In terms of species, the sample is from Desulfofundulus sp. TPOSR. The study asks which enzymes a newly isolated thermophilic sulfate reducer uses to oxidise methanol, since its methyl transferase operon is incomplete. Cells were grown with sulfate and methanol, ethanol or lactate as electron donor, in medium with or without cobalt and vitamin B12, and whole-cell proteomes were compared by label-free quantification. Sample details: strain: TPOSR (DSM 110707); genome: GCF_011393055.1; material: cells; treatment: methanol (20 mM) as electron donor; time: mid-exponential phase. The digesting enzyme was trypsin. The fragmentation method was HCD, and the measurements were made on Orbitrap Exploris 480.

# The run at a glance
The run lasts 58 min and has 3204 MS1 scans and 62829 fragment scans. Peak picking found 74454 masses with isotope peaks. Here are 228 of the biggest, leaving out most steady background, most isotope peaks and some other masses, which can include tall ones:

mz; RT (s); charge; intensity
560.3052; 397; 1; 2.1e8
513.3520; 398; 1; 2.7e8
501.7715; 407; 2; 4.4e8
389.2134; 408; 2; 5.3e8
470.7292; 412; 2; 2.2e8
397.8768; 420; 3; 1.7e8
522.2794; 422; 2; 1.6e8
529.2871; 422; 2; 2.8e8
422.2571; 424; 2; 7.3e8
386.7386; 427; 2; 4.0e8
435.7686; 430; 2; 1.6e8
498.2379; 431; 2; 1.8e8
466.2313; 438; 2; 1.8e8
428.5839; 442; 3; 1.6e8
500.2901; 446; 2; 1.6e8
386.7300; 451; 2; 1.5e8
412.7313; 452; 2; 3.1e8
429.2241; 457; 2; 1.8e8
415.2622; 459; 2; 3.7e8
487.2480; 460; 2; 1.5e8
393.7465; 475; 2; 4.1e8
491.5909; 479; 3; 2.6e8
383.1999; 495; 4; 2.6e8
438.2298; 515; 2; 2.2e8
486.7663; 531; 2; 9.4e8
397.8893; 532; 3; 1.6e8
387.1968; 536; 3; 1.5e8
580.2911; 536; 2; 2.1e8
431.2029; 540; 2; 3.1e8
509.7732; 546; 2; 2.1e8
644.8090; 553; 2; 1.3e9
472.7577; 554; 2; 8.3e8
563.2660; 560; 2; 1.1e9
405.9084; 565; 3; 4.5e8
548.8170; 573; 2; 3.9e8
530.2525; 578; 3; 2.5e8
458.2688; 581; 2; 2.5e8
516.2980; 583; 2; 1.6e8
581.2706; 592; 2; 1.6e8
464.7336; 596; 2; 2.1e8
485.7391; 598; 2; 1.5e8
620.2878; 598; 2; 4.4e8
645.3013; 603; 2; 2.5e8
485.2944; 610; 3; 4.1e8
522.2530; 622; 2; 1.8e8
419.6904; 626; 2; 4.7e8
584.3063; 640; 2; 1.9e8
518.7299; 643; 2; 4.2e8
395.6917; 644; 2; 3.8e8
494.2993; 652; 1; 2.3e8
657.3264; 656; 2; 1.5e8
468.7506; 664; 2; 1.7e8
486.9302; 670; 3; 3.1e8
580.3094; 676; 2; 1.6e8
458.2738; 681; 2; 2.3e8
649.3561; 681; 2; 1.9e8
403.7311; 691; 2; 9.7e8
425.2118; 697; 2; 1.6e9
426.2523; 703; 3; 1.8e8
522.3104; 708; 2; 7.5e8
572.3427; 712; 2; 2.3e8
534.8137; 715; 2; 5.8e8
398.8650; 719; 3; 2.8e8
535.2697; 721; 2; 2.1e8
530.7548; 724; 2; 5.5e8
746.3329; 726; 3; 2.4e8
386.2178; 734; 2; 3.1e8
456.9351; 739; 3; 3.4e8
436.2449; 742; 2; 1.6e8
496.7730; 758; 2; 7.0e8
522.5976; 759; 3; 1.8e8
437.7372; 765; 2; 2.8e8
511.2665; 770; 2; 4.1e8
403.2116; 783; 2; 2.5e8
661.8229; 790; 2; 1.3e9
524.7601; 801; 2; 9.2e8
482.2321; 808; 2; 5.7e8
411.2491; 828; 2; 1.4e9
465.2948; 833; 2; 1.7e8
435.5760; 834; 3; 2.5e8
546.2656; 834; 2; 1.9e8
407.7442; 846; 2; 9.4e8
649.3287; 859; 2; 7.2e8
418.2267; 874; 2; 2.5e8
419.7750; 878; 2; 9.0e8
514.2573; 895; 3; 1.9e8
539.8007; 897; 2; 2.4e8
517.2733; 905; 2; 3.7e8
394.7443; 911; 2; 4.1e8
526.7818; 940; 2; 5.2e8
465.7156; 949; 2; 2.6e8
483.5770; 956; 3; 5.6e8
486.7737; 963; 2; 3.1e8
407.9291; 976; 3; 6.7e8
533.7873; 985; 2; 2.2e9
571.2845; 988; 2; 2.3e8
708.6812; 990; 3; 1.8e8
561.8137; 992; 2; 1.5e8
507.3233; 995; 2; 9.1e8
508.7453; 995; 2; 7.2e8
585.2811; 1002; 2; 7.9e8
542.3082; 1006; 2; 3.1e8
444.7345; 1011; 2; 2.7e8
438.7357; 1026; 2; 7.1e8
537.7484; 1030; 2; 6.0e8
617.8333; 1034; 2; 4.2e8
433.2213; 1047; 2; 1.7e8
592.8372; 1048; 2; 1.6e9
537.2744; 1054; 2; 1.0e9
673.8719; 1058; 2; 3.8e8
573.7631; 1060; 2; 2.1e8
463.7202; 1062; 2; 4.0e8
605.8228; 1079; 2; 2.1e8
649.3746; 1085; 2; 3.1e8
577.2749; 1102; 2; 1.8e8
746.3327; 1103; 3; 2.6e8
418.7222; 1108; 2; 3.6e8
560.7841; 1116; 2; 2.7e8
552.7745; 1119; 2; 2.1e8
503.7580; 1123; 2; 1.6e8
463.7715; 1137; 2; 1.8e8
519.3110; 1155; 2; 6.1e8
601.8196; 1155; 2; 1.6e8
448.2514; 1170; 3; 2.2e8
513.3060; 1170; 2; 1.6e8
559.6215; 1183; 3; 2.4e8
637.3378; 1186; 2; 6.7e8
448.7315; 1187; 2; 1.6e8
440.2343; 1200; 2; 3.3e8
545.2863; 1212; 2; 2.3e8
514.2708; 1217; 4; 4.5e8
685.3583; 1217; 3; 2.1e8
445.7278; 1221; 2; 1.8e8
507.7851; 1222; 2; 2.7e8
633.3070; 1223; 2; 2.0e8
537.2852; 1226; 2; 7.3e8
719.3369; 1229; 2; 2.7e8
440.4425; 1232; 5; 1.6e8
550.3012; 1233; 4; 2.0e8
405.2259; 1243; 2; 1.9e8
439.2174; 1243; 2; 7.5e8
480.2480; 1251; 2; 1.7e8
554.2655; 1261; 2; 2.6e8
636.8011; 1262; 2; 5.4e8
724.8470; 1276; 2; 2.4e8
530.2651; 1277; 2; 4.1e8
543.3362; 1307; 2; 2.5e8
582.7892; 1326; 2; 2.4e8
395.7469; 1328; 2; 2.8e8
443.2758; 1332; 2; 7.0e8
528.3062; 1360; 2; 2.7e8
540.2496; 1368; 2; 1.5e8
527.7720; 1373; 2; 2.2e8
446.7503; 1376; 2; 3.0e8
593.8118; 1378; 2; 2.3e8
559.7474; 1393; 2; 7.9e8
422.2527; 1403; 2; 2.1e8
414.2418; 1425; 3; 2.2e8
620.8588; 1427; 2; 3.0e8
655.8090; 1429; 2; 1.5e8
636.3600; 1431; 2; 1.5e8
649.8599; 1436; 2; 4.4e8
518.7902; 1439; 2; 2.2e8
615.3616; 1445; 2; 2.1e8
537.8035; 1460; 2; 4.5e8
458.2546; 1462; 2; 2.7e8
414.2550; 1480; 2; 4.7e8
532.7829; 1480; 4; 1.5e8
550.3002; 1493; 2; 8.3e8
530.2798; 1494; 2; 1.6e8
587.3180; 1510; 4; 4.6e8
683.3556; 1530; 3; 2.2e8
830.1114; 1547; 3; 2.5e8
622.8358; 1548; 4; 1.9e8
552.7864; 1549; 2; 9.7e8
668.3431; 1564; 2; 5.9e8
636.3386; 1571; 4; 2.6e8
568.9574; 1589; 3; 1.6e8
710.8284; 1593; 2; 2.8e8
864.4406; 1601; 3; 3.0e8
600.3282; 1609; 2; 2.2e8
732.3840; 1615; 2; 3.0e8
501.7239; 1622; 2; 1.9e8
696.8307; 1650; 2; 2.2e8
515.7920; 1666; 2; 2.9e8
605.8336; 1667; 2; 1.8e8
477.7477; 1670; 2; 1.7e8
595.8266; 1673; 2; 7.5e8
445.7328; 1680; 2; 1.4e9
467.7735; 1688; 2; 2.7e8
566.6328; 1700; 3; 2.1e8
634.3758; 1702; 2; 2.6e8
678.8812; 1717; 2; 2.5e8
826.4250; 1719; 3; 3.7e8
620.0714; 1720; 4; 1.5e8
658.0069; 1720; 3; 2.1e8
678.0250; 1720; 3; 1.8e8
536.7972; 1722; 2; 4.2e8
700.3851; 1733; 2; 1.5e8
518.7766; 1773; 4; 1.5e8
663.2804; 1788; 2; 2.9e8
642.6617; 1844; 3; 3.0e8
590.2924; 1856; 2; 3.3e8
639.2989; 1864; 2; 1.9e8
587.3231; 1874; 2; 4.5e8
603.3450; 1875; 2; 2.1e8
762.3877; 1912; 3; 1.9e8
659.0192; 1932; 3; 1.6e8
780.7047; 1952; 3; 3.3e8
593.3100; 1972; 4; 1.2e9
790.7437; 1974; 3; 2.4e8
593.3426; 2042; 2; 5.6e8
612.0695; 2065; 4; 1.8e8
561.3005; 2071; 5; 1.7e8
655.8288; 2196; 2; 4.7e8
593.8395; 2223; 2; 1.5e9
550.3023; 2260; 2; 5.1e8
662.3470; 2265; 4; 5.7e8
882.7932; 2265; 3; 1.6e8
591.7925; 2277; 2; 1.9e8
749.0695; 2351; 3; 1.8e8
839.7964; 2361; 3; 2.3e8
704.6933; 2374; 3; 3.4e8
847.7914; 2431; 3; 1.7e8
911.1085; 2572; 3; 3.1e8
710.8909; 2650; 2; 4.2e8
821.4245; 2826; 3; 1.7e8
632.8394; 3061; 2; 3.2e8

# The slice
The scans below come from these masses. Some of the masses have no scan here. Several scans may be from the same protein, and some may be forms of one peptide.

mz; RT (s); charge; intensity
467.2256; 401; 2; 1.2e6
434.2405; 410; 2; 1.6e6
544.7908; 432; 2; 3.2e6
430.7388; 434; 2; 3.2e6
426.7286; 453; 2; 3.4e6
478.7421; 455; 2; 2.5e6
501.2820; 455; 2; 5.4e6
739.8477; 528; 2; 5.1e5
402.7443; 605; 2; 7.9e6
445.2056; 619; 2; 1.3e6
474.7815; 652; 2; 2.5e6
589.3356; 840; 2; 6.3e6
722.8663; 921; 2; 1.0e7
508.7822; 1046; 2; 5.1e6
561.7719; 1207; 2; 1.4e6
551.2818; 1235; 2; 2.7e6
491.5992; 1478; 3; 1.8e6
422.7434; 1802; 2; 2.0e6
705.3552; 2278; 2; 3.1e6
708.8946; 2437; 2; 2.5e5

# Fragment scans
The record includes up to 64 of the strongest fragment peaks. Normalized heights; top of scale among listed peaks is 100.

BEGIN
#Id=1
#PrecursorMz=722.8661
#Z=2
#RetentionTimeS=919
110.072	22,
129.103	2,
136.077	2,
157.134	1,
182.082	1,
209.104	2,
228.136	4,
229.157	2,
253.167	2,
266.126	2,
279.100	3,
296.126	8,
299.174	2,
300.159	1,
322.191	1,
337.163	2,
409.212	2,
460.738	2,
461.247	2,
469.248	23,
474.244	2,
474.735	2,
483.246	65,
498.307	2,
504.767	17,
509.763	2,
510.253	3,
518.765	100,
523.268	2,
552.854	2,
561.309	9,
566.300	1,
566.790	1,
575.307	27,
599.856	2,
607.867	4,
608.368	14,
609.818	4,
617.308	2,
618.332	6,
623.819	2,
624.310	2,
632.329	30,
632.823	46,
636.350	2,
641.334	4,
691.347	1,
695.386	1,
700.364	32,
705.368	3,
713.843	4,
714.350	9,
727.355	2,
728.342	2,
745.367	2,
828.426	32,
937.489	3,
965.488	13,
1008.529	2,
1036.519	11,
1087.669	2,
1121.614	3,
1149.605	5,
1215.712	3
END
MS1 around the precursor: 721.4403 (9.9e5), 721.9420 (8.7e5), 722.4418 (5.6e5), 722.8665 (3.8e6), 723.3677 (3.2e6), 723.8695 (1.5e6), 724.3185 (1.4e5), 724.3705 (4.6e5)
Ranked matches:
1. IREVSDQHAINY, probability 99%
Source protein: CbiX protein (SAMN02745219_00948, A0A1M6DKB4, Desulfofundulus thermosubterraneus)
Assignments:
518.77,b9 2+
483.25,b8 2+
700.36,b6
828.43,b7
632.33,b11 2+
575.31,b10 2+
110.07,Imm-H
965.49,b8
1036.52,b9
714.35,precursor-NH3 2+
296.13,y2
1149.61,b10
228.14,int. IN
279.10,y2-NH3
937.49,a8
510.25,b9-NH3 2+
1121.61,a10
474.24,b8-H2O 2+
1008.53,a9
623.82,b11-NH3 2+
474.74,b8-NH3 2+
617.31,y5
299.17,int. AIN
209.10,int. HA
745.37,y6
409.21,y3
266.13,int. QH
498.31,b4
509.76,b9-H2O 2+
337.16,int. QHA
253.17,b2-NH3
728.34,y6-NH3
136.08,Imm-Y
566.79,b10-NH3 2+
322.19,int. HAI
566.30,b10-H2O 2+
182.08,y1

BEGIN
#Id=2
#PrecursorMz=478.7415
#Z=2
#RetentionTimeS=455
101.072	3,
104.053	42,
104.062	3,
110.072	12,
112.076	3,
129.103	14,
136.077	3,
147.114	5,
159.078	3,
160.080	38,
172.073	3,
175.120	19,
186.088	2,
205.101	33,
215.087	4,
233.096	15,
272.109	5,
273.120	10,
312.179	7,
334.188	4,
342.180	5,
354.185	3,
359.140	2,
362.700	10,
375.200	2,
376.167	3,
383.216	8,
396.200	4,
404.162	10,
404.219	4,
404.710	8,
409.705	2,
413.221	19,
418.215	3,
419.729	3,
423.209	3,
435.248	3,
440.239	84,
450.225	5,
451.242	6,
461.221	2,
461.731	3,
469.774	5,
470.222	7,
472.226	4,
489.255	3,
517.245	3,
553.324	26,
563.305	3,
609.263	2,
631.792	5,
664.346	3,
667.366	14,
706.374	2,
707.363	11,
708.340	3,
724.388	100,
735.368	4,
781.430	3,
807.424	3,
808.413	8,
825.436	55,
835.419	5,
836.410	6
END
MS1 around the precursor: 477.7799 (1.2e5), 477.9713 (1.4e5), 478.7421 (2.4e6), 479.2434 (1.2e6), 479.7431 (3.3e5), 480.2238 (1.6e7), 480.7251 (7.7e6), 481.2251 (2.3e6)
Ranked matches:
1. MTGNIGAHR, probability 99%
Source protein: CbiX protein (SAMN02745219_00948, A0A1M6DKB4, Desulfofundulus thermosubterraneus)
Assignments:
724.39,y7
440.24,y4
825.44,y8
104.05,Imm-M
205.10,a2
553.32,y5
413.22,y8 2+
175.12,y1
233.10,b2
667.37,y6
110.07,Imm-H
707.36,y7-NH3
273.12,int. TGN
362.70,y7 2+
404.16,b4
404.71,y8-NH3 2+
808.41,y8-NH3
383.22,y3
312.18,y2
272.11,b3-H2O
342.18,int. GNIG
215.09,b2-H2O
334.19,y6 2+
404.22,y8-H2O 2+
517.25,b5
159.08,int. TG
354.19,y7-NH3 2+
172.07,int. GN
807.42,y8-H2O
376.17,a4
489.26,a5
423.21,y4-NH3

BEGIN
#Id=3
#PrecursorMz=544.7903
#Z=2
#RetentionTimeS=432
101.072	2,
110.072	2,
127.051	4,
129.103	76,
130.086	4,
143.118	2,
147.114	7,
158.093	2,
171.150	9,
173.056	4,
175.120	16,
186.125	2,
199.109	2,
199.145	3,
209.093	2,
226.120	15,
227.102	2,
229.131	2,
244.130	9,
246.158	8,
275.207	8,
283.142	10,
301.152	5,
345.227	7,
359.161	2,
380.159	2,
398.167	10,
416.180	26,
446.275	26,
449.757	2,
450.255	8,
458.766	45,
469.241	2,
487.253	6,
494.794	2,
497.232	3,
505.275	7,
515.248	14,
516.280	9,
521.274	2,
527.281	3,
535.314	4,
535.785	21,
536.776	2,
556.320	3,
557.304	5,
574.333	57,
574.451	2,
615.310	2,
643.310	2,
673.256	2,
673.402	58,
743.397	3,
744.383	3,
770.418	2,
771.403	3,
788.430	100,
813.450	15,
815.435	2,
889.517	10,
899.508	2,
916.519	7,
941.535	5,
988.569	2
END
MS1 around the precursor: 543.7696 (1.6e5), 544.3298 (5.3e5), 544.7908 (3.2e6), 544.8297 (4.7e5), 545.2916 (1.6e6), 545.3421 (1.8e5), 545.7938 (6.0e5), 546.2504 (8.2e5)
Ranked matches:
1. GDKDVQTVAR, probability 99%
Source protein: Tryptophan synthase beta chain (trpB, A0A1M6HGP1, Desulfofundulus thermosubterraneus)
Assignments:
788.43,y7
673.40,y6
574.33,y5
458.77,y8 2+
416.18,b4
446.28,y4
535.79,precursor-H2O 2+
175.12,y1
515.25,b5
283.14,b3-H2O
398.17,b4-H2O
244.13,int. DK
516.28,y9 2+
450.26,y8-NH3 2+
246.16,y2
345.23,y3
916.52,y8
487.25,a5
557.30,y5-NH3
301.15,b3
173.06,b2
556.32,y5-H2O
771.40,y7-NH3
229.13,y2-NH3
158.09,y1-NH3
359.16,int. DKD
449.76,y8-H2O 2+
770.42,y7-H2O
615.31,a6
643.31,b6
101.07,Imm-Q

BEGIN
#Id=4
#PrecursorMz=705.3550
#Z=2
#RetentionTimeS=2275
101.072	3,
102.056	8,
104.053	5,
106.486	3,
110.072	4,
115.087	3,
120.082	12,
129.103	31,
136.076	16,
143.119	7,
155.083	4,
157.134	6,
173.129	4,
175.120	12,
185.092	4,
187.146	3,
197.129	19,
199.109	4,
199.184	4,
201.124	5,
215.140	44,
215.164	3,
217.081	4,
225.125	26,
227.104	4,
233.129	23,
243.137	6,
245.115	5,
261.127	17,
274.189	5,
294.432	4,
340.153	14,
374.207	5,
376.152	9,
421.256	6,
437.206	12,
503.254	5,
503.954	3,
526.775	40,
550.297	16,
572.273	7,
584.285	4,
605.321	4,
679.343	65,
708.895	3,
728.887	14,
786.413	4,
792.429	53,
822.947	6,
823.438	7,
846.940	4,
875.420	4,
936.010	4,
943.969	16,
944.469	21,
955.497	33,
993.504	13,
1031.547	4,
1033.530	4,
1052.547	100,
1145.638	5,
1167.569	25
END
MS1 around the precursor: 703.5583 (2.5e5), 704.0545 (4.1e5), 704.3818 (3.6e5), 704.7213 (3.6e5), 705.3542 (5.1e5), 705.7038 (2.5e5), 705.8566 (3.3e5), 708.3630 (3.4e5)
Ranked matches:
1. ELDPYIEEFVR, probability 99%
Source protein: Indolepyruvate oxidoreductase subunit IorA (SAMN02745219_02830, A0A1M6KAT7, Desulfofundulus thermosubterraneus)
Assignments:
1052.55,y8
679.34,y5
792.43,y6
215.14,a2
526.78,y8 2+
955.50,y7
225.13,b2-H2O
1167.57,y9
136.08,Imm-Y
550.30,y4
340.15,b3-H2O
175.12,y1
120.08,Imm-F
437.21,b4-H2O
376.15,int. DPY
102.06,a1
421.26,y3
243.14,b2
374.21,int. PYI
274.19,y2
503.25,int. PYIE
584.29,y9 2+

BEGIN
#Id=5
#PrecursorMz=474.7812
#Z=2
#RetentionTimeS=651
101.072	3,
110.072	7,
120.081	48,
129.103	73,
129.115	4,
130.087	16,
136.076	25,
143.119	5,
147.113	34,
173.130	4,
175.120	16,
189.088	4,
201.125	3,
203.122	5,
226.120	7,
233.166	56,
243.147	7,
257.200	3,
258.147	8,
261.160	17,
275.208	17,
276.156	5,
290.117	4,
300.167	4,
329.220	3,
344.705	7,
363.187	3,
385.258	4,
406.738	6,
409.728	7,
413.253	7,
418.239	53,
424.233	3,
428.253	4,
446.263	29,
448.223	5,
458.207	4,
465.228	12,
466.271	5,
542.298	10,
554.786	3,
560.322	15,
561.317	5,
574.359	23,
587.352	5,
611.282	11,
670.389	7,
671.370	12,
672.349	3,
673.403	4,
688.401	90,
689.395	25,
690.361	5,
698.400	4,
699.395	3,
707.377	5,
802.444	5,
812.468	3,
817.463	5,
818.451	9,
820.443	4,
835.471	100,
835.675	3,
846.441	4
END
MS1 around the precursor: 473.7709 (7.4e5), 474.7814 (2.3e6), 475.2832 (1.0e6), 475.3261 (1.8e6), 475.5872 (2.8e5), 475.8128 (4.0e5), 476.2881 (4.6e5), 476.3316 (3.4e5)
Ranked matches:
1. IFNKGLEK, probability 85%
2. IFNKGIEK, probability 15%
Source protein: DUF4351 domain-containing protein (GFC01_04615, A0A6N7IPQ8, Desulfofundulus thermobenzoicus)
Assignments for the first candidate:
835.47,y7
688.40,y6
129.10,y1-H2O
233.17,a2
418.24,y7 2+
120.08,Imm-F
147.11,y1
446.26,y4
574.36,y5
261.16,b2
130.09,y1-NH3
560.32,b5
671.37,y6-NH3
818.45,y7-NH3
258.15,y2-H2O
413.25,int. NKGL
344.71,y6 2+
670.39,y6-H2O
243.15,b2-H2O
409.73,y7-NH3 2+
817.46,y7-H2O
466.27,precursor-NH3 2+
276.16,y2
802.44,b7
300.17,int. NKG
673.40,b6
428.25,y4-H2O

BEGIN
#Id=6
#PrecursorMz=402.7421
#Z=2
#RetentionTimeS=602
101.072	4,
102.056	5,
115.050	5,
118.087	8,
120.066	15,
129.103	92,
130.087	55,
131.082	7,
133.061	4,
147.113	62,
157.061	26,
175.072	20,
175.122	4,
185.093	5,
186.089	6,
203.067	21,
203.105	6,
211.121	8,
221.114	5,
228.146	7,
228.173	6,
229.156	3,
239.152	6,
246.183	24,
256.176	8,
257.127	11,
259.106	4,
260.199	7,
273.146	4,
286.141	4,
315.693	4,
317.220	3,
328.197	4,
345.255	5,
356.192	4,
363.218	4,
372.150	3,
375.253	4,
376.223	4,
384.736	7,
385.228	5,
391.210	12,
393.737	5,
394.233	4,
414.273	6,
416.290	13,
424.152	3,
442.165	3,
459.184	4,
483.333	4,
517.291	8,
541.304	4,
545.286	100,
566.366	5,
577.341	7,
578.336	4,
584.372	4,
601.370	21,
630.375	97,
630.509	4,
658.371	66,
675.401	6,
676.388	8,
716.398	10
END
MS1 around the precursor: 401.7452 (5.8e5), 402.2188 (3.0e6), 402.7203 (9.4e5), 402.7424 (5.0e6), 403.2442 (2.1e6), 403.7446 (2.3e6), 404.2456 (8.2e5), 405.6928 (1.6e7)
Ranked matches:
1. ARYPGIK, probability 98%
Source protein: Indolepyruvate oxidoreductase subunit IorA (SAMN02745219_02830, A0A1M6KAT7, Desulfofundulus thermosubterraneus)
Assignments:
545.29,b5
630.38,a6
129.10,y1-H2O
658.37,b6
147.11,y1
130.09,y1-NH3
391.21,b3
211.12,b2-NH3
517.29,a5
228.15,b2
577.34,y5
260.20,y2
414.27,y4
393.74,precursor-H2O 2+
394.23,precursor-NH3 2+
363.22,a3
273.15,b5 2+
317.22,y3

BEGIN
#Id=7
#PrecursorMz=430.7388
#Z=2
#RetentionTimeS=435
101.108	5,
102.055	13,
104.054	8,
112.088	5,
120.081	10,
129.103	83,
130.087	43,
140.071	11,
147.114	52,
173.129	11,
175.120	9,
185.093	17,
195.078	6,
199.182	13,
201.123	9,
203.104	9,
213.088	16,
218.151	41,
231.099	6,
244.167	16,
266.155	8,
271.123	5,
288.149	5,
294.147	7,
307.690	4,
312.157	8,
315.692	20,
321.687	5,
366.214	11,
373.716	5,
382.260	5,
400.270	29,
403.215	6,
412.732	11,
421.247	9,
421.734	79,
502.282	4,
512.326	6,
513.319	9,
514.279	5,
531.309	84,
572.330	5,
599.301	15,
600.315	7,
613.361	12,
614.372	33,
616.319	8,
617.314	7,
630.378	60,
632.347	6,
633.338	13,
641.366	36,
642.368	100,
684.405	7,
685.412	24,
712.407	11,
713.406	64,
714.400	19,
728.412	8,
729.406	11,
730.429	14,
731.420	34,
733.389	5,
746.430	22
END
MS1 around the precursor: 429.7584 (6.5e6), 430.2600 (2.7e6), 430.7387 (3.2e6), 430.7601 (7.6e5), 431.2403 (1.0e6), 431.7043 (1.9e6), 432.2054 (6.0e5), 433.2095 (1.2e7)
Ranked matches:
1. ETVMRPK, probability 99%
Source protein: Uncharacterized protein (SAMN02745219_03440, A0A1M6MHQ3, Desulfofundulus thermosubterraneus)
Assignments:
531.31,y4
129.10,y1-H2O
421.73,precursor-H2O 2+
713.41,y6-H2O
630.38,y5
147.11,y1
130.09,y1-NH3
731.42,y6
400.27,y3
315.69,y5 2+
714.40,y6-NH3
244.17,y2
213.09,b2-H2O
599.30,b5-H2O
102.06,a1
366.21,y6 2+
173.13,int. TV-CO
203.10,a2
201.12,int. TV
104.05,Imm-M
266.16,y4 2+
312.16,b3-H2O
617.31,b5
231.10,b2
101.11,Imm-K
288.15,int. MR
514.28,y4-NH3
382.26,y3-H2O
112.09,Imm-R-NH3

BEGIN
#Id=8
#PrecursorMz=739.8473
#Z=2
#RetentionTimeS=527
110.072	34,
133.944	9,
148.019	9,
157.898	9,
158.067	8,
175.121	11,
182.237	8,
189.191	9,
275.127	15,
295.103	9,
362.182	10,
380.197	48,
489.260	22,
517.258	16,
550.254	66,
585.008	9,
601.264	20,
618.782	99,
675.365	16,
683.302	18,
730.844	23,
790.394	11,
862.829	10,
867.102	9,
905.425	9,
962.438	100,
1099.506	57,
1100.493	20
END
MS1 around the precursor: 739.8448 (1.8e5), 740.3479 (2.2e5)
Ranked matches:
1. IEHHGDDMAAVQR, probability 99%
Source protein: Methyl-accepting chemotaxis protein (MCP) signalling domain-containing protein (SAMN02745219_00169, A0A1M6AJB6, Desulfofundulus thermosubterraneus)
Assignments:
962.44,y9
618.78,y11 2+
550.25,y10 2+
1099.51,y10
380.20,b3
110.07,Imm-H
730.84,precursor-H2O 2+
489.26,a4
683.30,y12 2+
675.37,y6
517.26,b4
275.13,int. HH
175.12,y1
790.39,y7
362.18,b3-H2O
905.43,y8

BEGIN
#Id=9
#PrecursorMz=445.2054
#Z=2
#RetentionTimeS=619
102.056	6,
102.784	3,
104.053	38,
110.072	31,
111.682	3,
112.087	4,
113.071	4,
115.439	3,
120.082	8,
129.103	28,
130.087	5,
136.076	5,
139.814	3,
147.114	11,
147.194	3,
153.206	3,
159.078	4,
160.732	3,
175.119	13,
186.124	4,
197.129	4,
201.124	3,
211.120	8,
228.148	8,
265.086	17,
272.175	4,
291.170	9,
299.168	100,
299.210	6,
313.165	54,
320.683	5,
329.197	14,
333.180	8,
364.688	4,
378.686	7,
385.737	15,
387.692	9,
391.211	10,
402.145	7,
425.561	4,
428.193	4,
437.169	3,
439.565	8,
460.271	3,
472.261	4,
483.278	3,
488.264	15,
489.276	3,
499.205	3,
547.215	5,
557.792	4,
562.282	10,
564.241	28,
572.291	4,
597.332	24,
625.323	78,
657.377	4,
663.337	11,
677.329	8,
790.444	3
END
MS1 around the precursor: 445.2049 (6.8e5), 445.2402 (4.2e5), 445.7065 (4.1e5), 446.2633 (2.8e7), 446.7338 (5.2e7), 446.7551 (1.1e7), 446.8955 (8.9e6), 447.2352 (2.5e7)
Ranked matches:
1. ARYPHMD, probability 95%
Source protein: CbiX protein (SAMN02745219_00948, A0A1M6DKB4, Desulfofundulus thermosubterraneus)
Assignments:
625.32,b5
313.17,b5 2+
104.05,Imm-M
110.07,Imm-H
597.33,a5
265.09,y2
488.26,b4
391.21,b3
211.12,b2-NH3
228.15,b2
402.15,y3
378.69,b6 2+
136.08,Imm-Y
112.09,Imm-R-NH3
499.21,y4
460.27,a4

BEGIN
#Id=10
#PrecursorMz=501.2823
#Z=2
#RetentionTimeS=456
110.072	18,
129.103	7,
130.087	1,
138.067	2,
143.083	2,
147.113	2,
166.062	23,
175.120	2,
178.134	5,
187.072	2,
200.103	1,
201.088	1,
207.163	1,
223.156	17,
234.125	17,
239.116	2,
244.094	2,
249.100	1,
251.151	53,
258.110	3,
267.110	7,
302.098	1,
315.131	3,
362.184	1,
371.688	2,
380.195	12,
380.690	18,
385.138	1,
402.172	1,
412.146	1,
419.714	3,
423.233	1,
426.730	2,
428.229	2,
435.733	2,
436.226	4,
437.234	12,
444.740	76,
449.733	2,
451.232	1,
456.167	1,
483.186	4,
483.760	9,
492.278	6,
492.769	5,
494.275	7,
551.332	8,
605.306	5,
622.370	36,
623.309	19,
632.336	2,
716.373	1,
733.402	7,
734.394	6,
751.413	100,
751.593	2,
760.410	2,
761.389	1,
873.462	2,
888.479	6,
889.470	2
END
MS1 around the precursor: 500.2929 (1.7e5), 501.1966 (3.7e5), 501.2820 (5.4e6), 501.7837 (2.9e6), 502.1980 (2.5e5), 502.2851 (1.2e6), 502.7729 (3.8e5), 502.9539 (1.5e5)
Ranked matches:
1. LHEATFRK, probability 99%
Source protein: FAD-dependent oxidoreductase (GFC01_14055, A0A6N7ITI2, Desulfofundulus thermobenzoicus)
Assignments:
751.41,y6
444.74,y7 2+
251.15,b2
622.37,y5
110.07,Imm-H
223.16,a2
380.20,b3
551.33,y4
733.40,y6-H2O
129.10,y1-H2O
267.11,int. HE
492.28,precursor-H2O 2+
888.48,y7
492.77,precursor-NH3 2+
436.23,y7-NH3 2+
419.71,b7-NH3 2+
239.12,int. HE-CO
428.23,b7 2+
435.73,y7-H2O 2+
147.11,y1
362.18,b3-H2O
249.10,int. HE-H2O
130.09,y1-NH3
451.23,b4
423.23,a4
201.09,int. EA

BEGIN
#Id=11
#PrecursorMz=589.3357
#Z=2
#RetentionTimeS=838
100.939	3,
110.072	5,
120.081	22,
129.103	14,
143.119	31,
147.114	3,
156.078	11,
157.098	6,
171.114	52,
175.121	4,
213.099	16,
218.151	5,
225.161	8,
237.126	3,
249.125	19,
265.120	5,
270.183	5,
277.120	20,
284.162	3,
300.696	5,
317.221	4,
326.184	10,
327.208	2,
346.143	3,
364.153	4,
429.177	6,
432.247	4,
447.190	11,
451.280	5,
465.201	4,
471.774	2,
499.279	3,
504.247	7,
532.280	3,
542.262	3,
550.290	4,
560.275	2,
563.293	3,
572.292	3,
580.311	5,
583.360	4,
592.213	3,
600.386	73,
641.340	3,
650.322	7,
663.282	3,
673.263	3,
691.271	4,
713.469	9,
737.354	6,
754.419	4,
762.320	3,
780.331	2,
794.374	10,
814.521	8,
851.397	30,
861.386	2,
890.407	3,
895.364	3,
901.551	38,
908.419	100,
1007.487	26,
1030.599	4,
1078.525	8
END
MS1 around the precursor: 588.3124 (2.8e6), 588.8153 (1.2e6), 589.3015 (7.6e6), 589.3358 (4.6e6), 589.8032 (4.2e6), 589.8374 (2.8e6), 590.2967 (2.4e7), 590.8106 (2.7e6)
Ranked matches:
1. FESTIPVTKR, probability 99%
Source protein: FAD-dependent oxidoreductase (GFC01_14055, A0A6N7ITI2, Desulfofundulus thermobenzoicus)
Assignments:
600.39,y5
901.55,y8
120.08,Imm-F
277.12,b2
249.13,a2
447.19,b4-H2O
713.47,y6
814.52,y7
451.28,y8 2+
300.70,y5 2+
175.12,y1
1030.60,y9
364.15,b3
465.20,b4
583.36,y5-NH3
346.14,b3-H2O
560.28,b5-H2O

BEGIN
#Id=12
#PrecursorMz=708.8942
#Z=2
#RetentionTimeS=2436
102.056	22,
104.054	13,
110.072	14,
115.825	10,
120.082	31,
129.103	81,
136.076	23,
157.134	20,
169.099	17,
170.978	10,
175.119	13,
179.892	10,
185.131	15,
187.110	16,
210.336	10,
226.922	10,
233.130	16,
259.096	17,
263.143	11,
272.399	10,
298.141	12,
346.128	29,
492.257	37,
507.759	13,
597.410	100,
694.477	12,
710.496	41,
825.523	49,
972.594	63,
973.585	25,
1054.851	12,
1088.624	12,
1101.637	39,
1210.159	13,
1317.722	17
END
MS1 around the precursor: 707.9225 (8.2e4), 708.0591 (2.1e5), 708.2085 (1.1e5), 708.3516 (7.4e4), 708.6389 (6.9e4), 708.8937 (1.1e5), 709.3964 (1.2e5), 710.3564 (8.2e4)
Ranked matches:
1. VSEEFDLPVILR, probability 99%
Source protein: Indolepyruvate oxidoreductase subunit IorA (SAMN02745219_02830, A0A1M6KAT7, Desulfofundulus thermosubterraneus)
Assignments:
597.41,y5
972.59,y8
825.52,y7
710.50,y6
1101.64,y9
120.08,Imm-F
346.13,int. SEE
102.06,Imm-E
169.10,b2-H2O
259.10,int. EE
1317.72,y11
187.11,b2
175.12,y1
298.14,b3-H2O

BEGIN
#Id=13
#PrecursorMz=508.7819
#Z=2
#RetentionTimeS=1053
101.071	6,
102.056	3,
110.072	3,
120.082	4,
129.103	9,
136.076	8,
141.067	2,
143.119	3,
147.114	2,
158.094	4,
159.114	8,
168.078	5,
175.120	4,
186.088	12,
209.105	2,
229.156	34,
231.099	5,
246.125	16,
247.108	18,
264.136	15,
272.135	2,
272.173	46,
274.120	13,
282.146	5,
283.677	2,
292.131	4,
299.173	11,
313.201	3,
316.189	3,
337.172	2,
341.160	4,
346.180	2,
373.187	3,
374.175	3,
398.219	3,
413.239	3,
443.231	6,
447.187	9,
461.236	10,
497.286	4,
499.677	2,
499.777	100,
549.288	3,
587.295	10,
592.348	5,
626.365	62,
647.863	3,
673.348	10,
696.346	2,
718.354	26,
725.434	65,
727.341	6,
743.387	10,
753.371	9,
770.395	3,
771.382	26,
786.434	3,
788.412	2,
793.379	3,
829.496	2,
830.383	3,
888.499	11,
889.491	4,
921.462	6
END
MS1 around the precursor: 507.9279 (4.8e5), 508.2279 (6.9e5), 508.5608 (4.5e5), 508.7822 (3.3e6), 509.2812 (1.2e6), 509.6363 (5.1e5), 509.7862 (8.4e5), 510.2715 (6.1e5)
Ranked matches:
1. QYVGRPSPL, probability 99%
Source protein: Tryptophan synthase beta chain (trpB, A0A1M6HGP1, Desulfofundulus thermosubterraneus)
Assignments:
499.78,precursor-H2O 2+
725.43,y7
626.37,y6
229.16,y2
771.38,b7-NH3
264.14,a2
274.12,b2-H2O
888.50,y8
587.30,b5-NH3
136.08,Imm-Y
101.07,a1
443.23,b8 2+
282.15,int. PSP
292.13,b2
413.24,y4
374.18,b3-NH3
398.22,int. GRPS
313.20,int. VGR
770.40,b7-H2O
373.19,b3-H2O
316.19,y3
788.41,b7

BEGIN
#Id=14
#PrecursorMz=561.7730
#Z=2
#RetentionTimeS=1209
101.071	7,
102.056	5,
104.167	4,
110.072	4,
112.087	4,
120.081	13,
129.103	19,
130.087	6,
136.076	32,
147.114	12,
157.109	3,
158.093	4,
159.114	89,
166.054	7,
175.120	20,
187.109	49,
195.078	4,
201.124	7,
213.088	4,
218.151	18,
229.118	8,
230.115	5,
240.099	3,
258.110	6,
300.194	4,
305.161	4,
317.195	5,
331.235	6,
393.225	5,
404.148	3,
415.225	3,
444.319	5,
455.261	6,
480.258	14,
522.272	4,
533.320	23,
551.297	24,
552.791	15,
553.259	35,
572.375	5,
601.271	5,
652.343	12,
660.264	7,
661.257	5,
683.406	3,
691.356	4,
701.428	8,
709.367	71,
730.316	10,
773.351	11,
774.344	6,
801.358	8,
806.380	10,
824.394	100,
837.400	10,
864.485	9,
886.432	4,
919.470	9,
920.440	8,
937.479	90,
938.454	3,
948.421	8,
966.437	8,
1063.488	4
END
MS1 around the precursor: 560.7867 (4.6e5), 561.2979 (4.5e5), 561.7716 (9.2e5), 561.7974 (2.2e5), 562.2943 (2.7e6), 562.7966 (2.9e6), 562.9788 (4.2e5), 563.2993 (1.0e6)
Ranked matches:
1. REWEEAFR, probability 90%
Source protein: histidine kinase (SAMN02745219_01165, A0A1M6EAU4, Desulfofundulus thermosubterraneus)
Assignments:
553.26,precursor-NH3 2+
175.12,y1
120.08,Imm-F
730.32,b5
837.40,y6
801.36,b6
948.42,b7
966.44,y7
393.23,y3
102.06,Imm-E
601.27,b4
112.09,Imm-R-NH3
158.09,y1-NH3
305.16,y2-NH3
522.27,y4
157.11,y1-H2O

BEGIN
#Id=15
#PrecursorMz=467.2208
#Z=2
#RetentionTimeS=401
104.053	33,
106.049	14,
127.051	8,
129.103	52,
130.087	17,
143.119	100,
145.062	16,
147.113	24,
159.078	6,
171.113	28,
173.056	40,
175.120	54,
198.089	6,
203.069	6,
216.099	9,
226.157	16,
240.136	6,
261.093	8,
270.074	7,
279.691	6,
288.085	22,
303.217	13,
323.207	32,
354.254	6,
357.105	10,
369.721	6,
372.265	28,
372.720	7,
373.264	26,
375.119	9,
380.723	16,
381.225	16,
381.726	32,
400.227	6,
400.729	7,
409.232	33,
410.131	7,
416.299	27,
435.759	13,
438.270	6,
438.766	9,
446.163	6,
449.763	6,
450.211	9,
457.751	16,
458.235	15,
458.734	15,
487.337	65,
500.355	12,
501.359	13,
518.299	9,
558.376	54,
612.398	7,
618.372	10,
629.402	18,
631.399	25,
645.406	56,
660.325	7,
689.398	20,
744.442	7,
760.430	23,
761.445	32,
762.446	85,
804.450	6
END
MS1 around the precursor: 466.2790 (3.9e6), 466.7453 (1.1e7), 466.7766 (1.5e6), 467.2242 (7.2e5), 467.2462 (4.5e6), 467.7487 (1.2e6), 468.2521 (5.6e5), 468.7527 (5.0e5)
Ranked matches: none found

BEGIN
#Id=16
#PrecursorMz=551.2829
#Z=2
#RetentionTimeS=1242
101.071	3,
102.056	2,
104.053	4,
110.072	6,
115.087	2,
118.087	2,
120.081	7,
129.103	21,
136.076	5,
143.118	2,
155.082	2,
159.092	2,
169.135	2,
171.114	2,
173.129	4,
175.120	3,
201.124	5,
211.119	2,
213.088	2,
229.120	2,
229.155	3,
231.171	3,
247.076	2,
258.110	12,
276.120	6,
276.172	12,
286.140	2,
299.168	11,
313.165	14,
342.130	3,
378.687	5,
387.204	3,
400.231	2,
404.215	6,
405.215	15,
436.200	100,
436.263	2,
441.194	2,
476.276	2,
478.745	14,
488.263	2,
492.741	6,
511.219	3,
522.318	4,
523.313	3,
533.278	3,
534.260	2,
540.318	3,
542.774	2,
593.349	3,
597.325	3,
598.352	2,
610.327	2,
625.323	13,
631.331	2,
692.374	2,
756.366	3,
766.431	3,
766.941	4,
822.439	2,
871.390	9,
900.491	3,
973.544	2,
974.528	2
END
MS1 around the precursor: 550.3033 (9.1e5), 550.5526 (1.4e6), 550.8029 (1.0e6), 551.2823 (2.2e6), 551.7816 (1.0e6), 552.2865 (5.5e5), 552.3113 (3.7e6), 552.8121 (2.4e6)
Against scan 9, this peptide measures about 212.16 Da heavier. The peaks in common include scan 9's b4, b5, b5 2+ and b6 2+.
Ranked matches:
1. ARYPHMDIV, probability 95%
Source protein: CbiX protein (SAMN02745219_00948, A0A1M6DKB4, Desulfofundulus thermosubterraneus)
Assignments:
436.20,b7 2+
313.17,b5 2+
625.32,b5
871.39,b7
110.07,Imm-H
492.74,b8 2+
378.69,b6 2+
201.12,int. DI-CO
136.08,Imm-Y
104.05,Imm-M
231.17,y2
597.33,a5
756.37,b6
211.12,b2-NH3
488.26,b4
247.08,int. MD
229.12,int. DI
542.77,precursor-NH3 2+
118.09,y1

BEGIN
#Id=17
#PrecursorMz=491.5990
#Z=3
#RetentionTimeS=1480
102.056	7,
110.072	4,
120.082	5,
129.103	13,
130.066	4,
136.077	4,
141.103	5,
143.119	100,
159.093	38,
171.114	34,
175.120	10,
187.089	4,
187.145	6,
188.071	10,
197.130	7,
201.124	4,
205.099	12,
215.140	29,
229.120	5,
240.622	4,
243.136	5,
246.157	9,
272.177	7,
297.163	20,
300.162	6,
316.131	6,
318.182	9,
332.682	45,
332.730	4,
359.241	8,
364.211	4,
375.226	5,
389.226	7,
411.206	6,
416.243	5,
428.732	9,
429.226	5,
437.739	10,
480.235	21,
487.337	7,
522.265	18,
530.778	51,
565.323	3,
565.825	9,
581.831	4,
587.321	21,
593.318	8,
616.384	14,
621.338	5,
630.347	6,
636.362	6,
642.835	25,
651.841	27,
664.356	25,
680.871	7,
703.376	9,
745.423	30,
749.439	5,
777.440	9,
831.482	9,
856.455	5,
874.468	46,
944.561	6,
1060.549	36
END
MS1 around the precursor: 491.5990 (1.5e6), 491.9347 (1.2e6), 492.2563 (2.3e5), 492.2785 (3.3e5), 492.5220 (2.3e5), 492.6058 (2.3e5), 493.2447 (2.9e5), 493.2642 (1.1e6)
Ranked matches:
1. AVEIWEEEKIAR, probability 99%
Source protein: Transcription termination/antitermination protein NusA (nusA, A0A1M6B4K7, Desulfofundulus thermosubterraneus)
Assignments:
143.12,a2
530.78,y8 2+
874.47,y7
159.09,Imm-W
1060.55,y8
171.11,b2
745.42,y6
215.14,int. EI-CO
651.84,y10 2+
642.84,y10-H2O 2+
587.32,y9 2+
522.27,y8-NH3 2+
616.38,y5
437.74,y7 2+
175.12,y1
246.16,y2
428.73,y7-H2O 2+
359.24,y3
487.34,y4
102.06,Imm-E
316.13,int. WE
856.46,y7-H2O
243.14,int. EI
229.12,int. VE
429.23,y7-NH3 2+
364.21,y6-H2O 2+
201.12,int. VE-CO

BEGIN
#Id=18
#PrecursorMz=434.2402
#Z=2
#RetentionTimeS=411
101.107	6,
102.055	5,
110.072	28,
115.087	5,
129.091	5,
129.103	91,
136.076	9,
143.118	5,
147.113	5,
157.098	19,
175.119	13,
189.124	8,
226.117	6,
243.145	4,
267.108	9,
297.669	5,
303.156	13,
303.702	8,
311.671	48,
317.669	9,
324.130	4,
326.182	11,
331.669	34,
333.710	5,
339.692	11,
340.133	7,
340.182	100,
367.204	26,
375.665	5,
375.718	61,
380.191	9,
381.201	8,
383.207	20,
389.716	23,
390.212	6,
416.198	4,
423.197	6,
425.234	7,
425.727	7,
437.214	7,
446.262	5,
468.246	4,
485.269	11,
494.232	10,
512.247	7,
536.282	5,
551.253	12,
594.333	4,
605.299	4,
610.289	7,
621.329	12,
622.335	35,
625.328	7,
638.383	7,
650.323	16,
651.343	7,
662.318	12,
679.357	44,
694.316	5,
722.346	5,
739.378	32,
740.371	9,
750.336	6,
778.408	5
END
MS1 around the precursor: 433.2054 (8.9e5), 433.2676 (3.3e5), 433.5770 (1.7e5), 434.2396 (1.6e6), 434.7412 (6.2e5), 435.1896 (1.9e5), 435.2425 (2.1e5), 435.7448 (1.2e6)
Ranked matches:
1. KNIEHGVA, probability 99%
Source protein: Small ribosomal subunit protein uS11 (rpsK, A0A1M6GA75, Desulfofundulus thermosubterraneus)
Assignments:
340.18,b6 2+
129.10,int. GV-CO
311.67,b5 2+
679.36,b6
622.34,b5
331.67,b6-NH3 2+
739.38,y7
110.07,Imm-H
389.72,b7 2+
383.21,y4
157.10,int. GV
303.16,b5-NH3 2+
662.32,b6-NH3
485.27,b4
494.23,y5-H2O
267.11,int. EH
189.12,y2
381.20,b7-NH3 2+
625.33,y6
437.21,int. IEHG
512.25,y5
425.73,precursor-NH3 2+
425.23,precursor-H2O 2+
226.12,b2-NH3
101.11,a1
722.35,y7-NH3
102.06,Imm-E
468.25,b4-NH3
243.15,b2
324.13,int. EHG
605.30,b5-NH3

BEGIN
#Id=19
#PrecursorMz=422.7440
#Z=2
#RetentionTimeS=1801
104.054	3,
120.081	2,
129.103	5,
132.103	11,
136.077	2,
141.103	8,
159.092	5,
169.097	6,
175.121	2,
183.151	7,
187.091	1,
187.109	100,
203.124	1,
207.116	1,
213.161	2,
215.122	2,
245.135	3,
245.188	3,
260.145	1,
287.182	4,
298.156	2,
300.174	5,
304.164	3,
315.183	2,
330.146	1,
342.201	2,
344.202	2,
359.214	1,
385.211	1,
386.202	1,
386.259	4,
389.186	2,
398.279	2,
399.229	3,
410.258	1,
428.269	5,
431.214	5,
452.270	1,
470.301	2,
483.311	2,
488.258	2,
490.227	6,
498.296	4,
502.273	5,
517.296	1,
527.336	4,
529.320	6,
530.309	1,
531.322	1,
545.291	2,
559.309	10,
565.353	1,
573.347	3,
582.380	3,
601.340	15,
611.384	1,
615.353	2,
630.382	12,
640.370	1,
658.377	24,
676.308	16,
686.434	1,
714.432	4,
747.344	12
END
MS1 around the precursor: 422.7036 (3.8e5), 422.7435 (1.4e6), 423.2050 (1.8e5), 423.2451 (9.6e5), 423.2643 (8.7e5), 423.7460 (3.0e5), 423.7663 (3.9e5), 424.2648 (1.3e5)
Ranked matches:
1. KWLMVPA, probability 85%
Source protein: Indolepyruvate oxidoreductase subunit IorA (SAMN02745219_02830, A0A1M6KAT7, Desulfofundulus thermosubterraneus)
Assignments:
187.11,y2
658.38,b5
630.38,a5
559.31,b4
169.10,y2-H2O
428.27,b3
300.17,int. WL
431.21,int. WLM
159.09,Imm-W
104.05,Imm-M
245.14,int. LM
344.20,int. LMV
315.18,b2
298.16,b2-NH3
640.37,b5-H2O
410.26,b3-H2O

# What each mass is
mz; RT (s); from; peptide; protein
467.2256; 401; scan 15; unassigned; -
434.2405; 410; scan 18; KNIEHGVA; rpsK
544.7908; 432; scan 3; GDKDVQTVAR; trpB
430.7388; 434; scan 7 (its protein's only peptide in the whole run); ETVMRPK; Uncharacterized protein (A0A1M6MHQ3) (rests on one peptide)
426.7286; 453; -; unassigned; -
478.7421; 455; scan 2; MTGNIGAHR; CbiX protein (A0A1M6DKB4)
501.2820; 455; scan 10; LHEATFRK; FAD-dependent oxidoreductase (A0A6N7ITI2)
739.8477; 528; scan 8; IEHHGDDMAAVQR; Methyl-accepting chemotaxis protein (MCP) signalling domain-containing protein (A0A1M6AJB6)
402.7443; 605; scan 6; ARYPGIK; Indolepyruvate oxidoreductase subunit IorA (A0A1M6KAT7)
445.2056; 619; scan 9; ARYPHMD; CbiX protein (A0A1M6DKB4)
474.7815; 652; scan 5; IFNKGLEK; DUF4351 domain-containing protein (A0A6N7IPQ8)
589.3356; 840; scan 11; FESTIPVTKR; FAD-dependent oxidoreductase (A0A6N7ITI2)
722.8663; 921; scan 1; IREVSDQHAINY; CbiX protein (A0A1M6DKB4)
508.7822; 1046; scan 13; QYVGRPSPL; trpB
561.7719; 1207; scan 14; REWEEAFR; histidine kinase (A0A1M6EAU4)
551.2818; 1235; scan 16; ARYPHMDIV; CbiX protein (A0A1M6DKB4)
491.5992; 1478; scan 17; AVEIWEEEKIAR; nusA
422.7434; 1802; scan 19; KWLMVPA; Indolepyruvate oxidoreductase subunit IorA (A0A1M6KAT7)
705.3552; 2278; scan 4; ELDPYIEEFVR; Indolepyruvate oxidoreductase subunit IorA (A0A1M6KAT7)
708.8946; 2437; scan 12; VSEEFDLPVILR; Indolepyruvate oxidoreductase subunit IorA (A0A1M6KAT7)

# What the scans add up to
- Scans 1, 2, 9 and 16: 4 peptides of CbiX protein (SAMN02745219_00948, A0A1M6DKB4, Desulfofundulus thermosubterraneus). These scans cover residues 90-107 and 117-128 of its 128 residues.
- Scans 3 and 13: 2 peptides of Tryptophan synthase beta chain (trpB, A0A1M6HGP1, Desulfofundulus thermosubterraneus). These scans cover residues 52-60 and 381-390 of its 396 residues.
- Scans 4, 6, 12 and 19: 4 peptides of Indolepyruvate oxidoreductase subunit IorA (SAMN02745219_02830, A0A1M6KAT7, Desulfofundulus thermosubterraneus). These scans cover residues 39-45, 146-157, 188-194 and 279-289 of its 597 residues.
- Scans 10 and 11: 2 peptides of FAD-dependent oxidoreductase (GFC01_14055, A0A6N7ITI2, Desulfofundulus thermobenzoicus). These scans cover residues 73-80 and 134-143 of its 660 residues.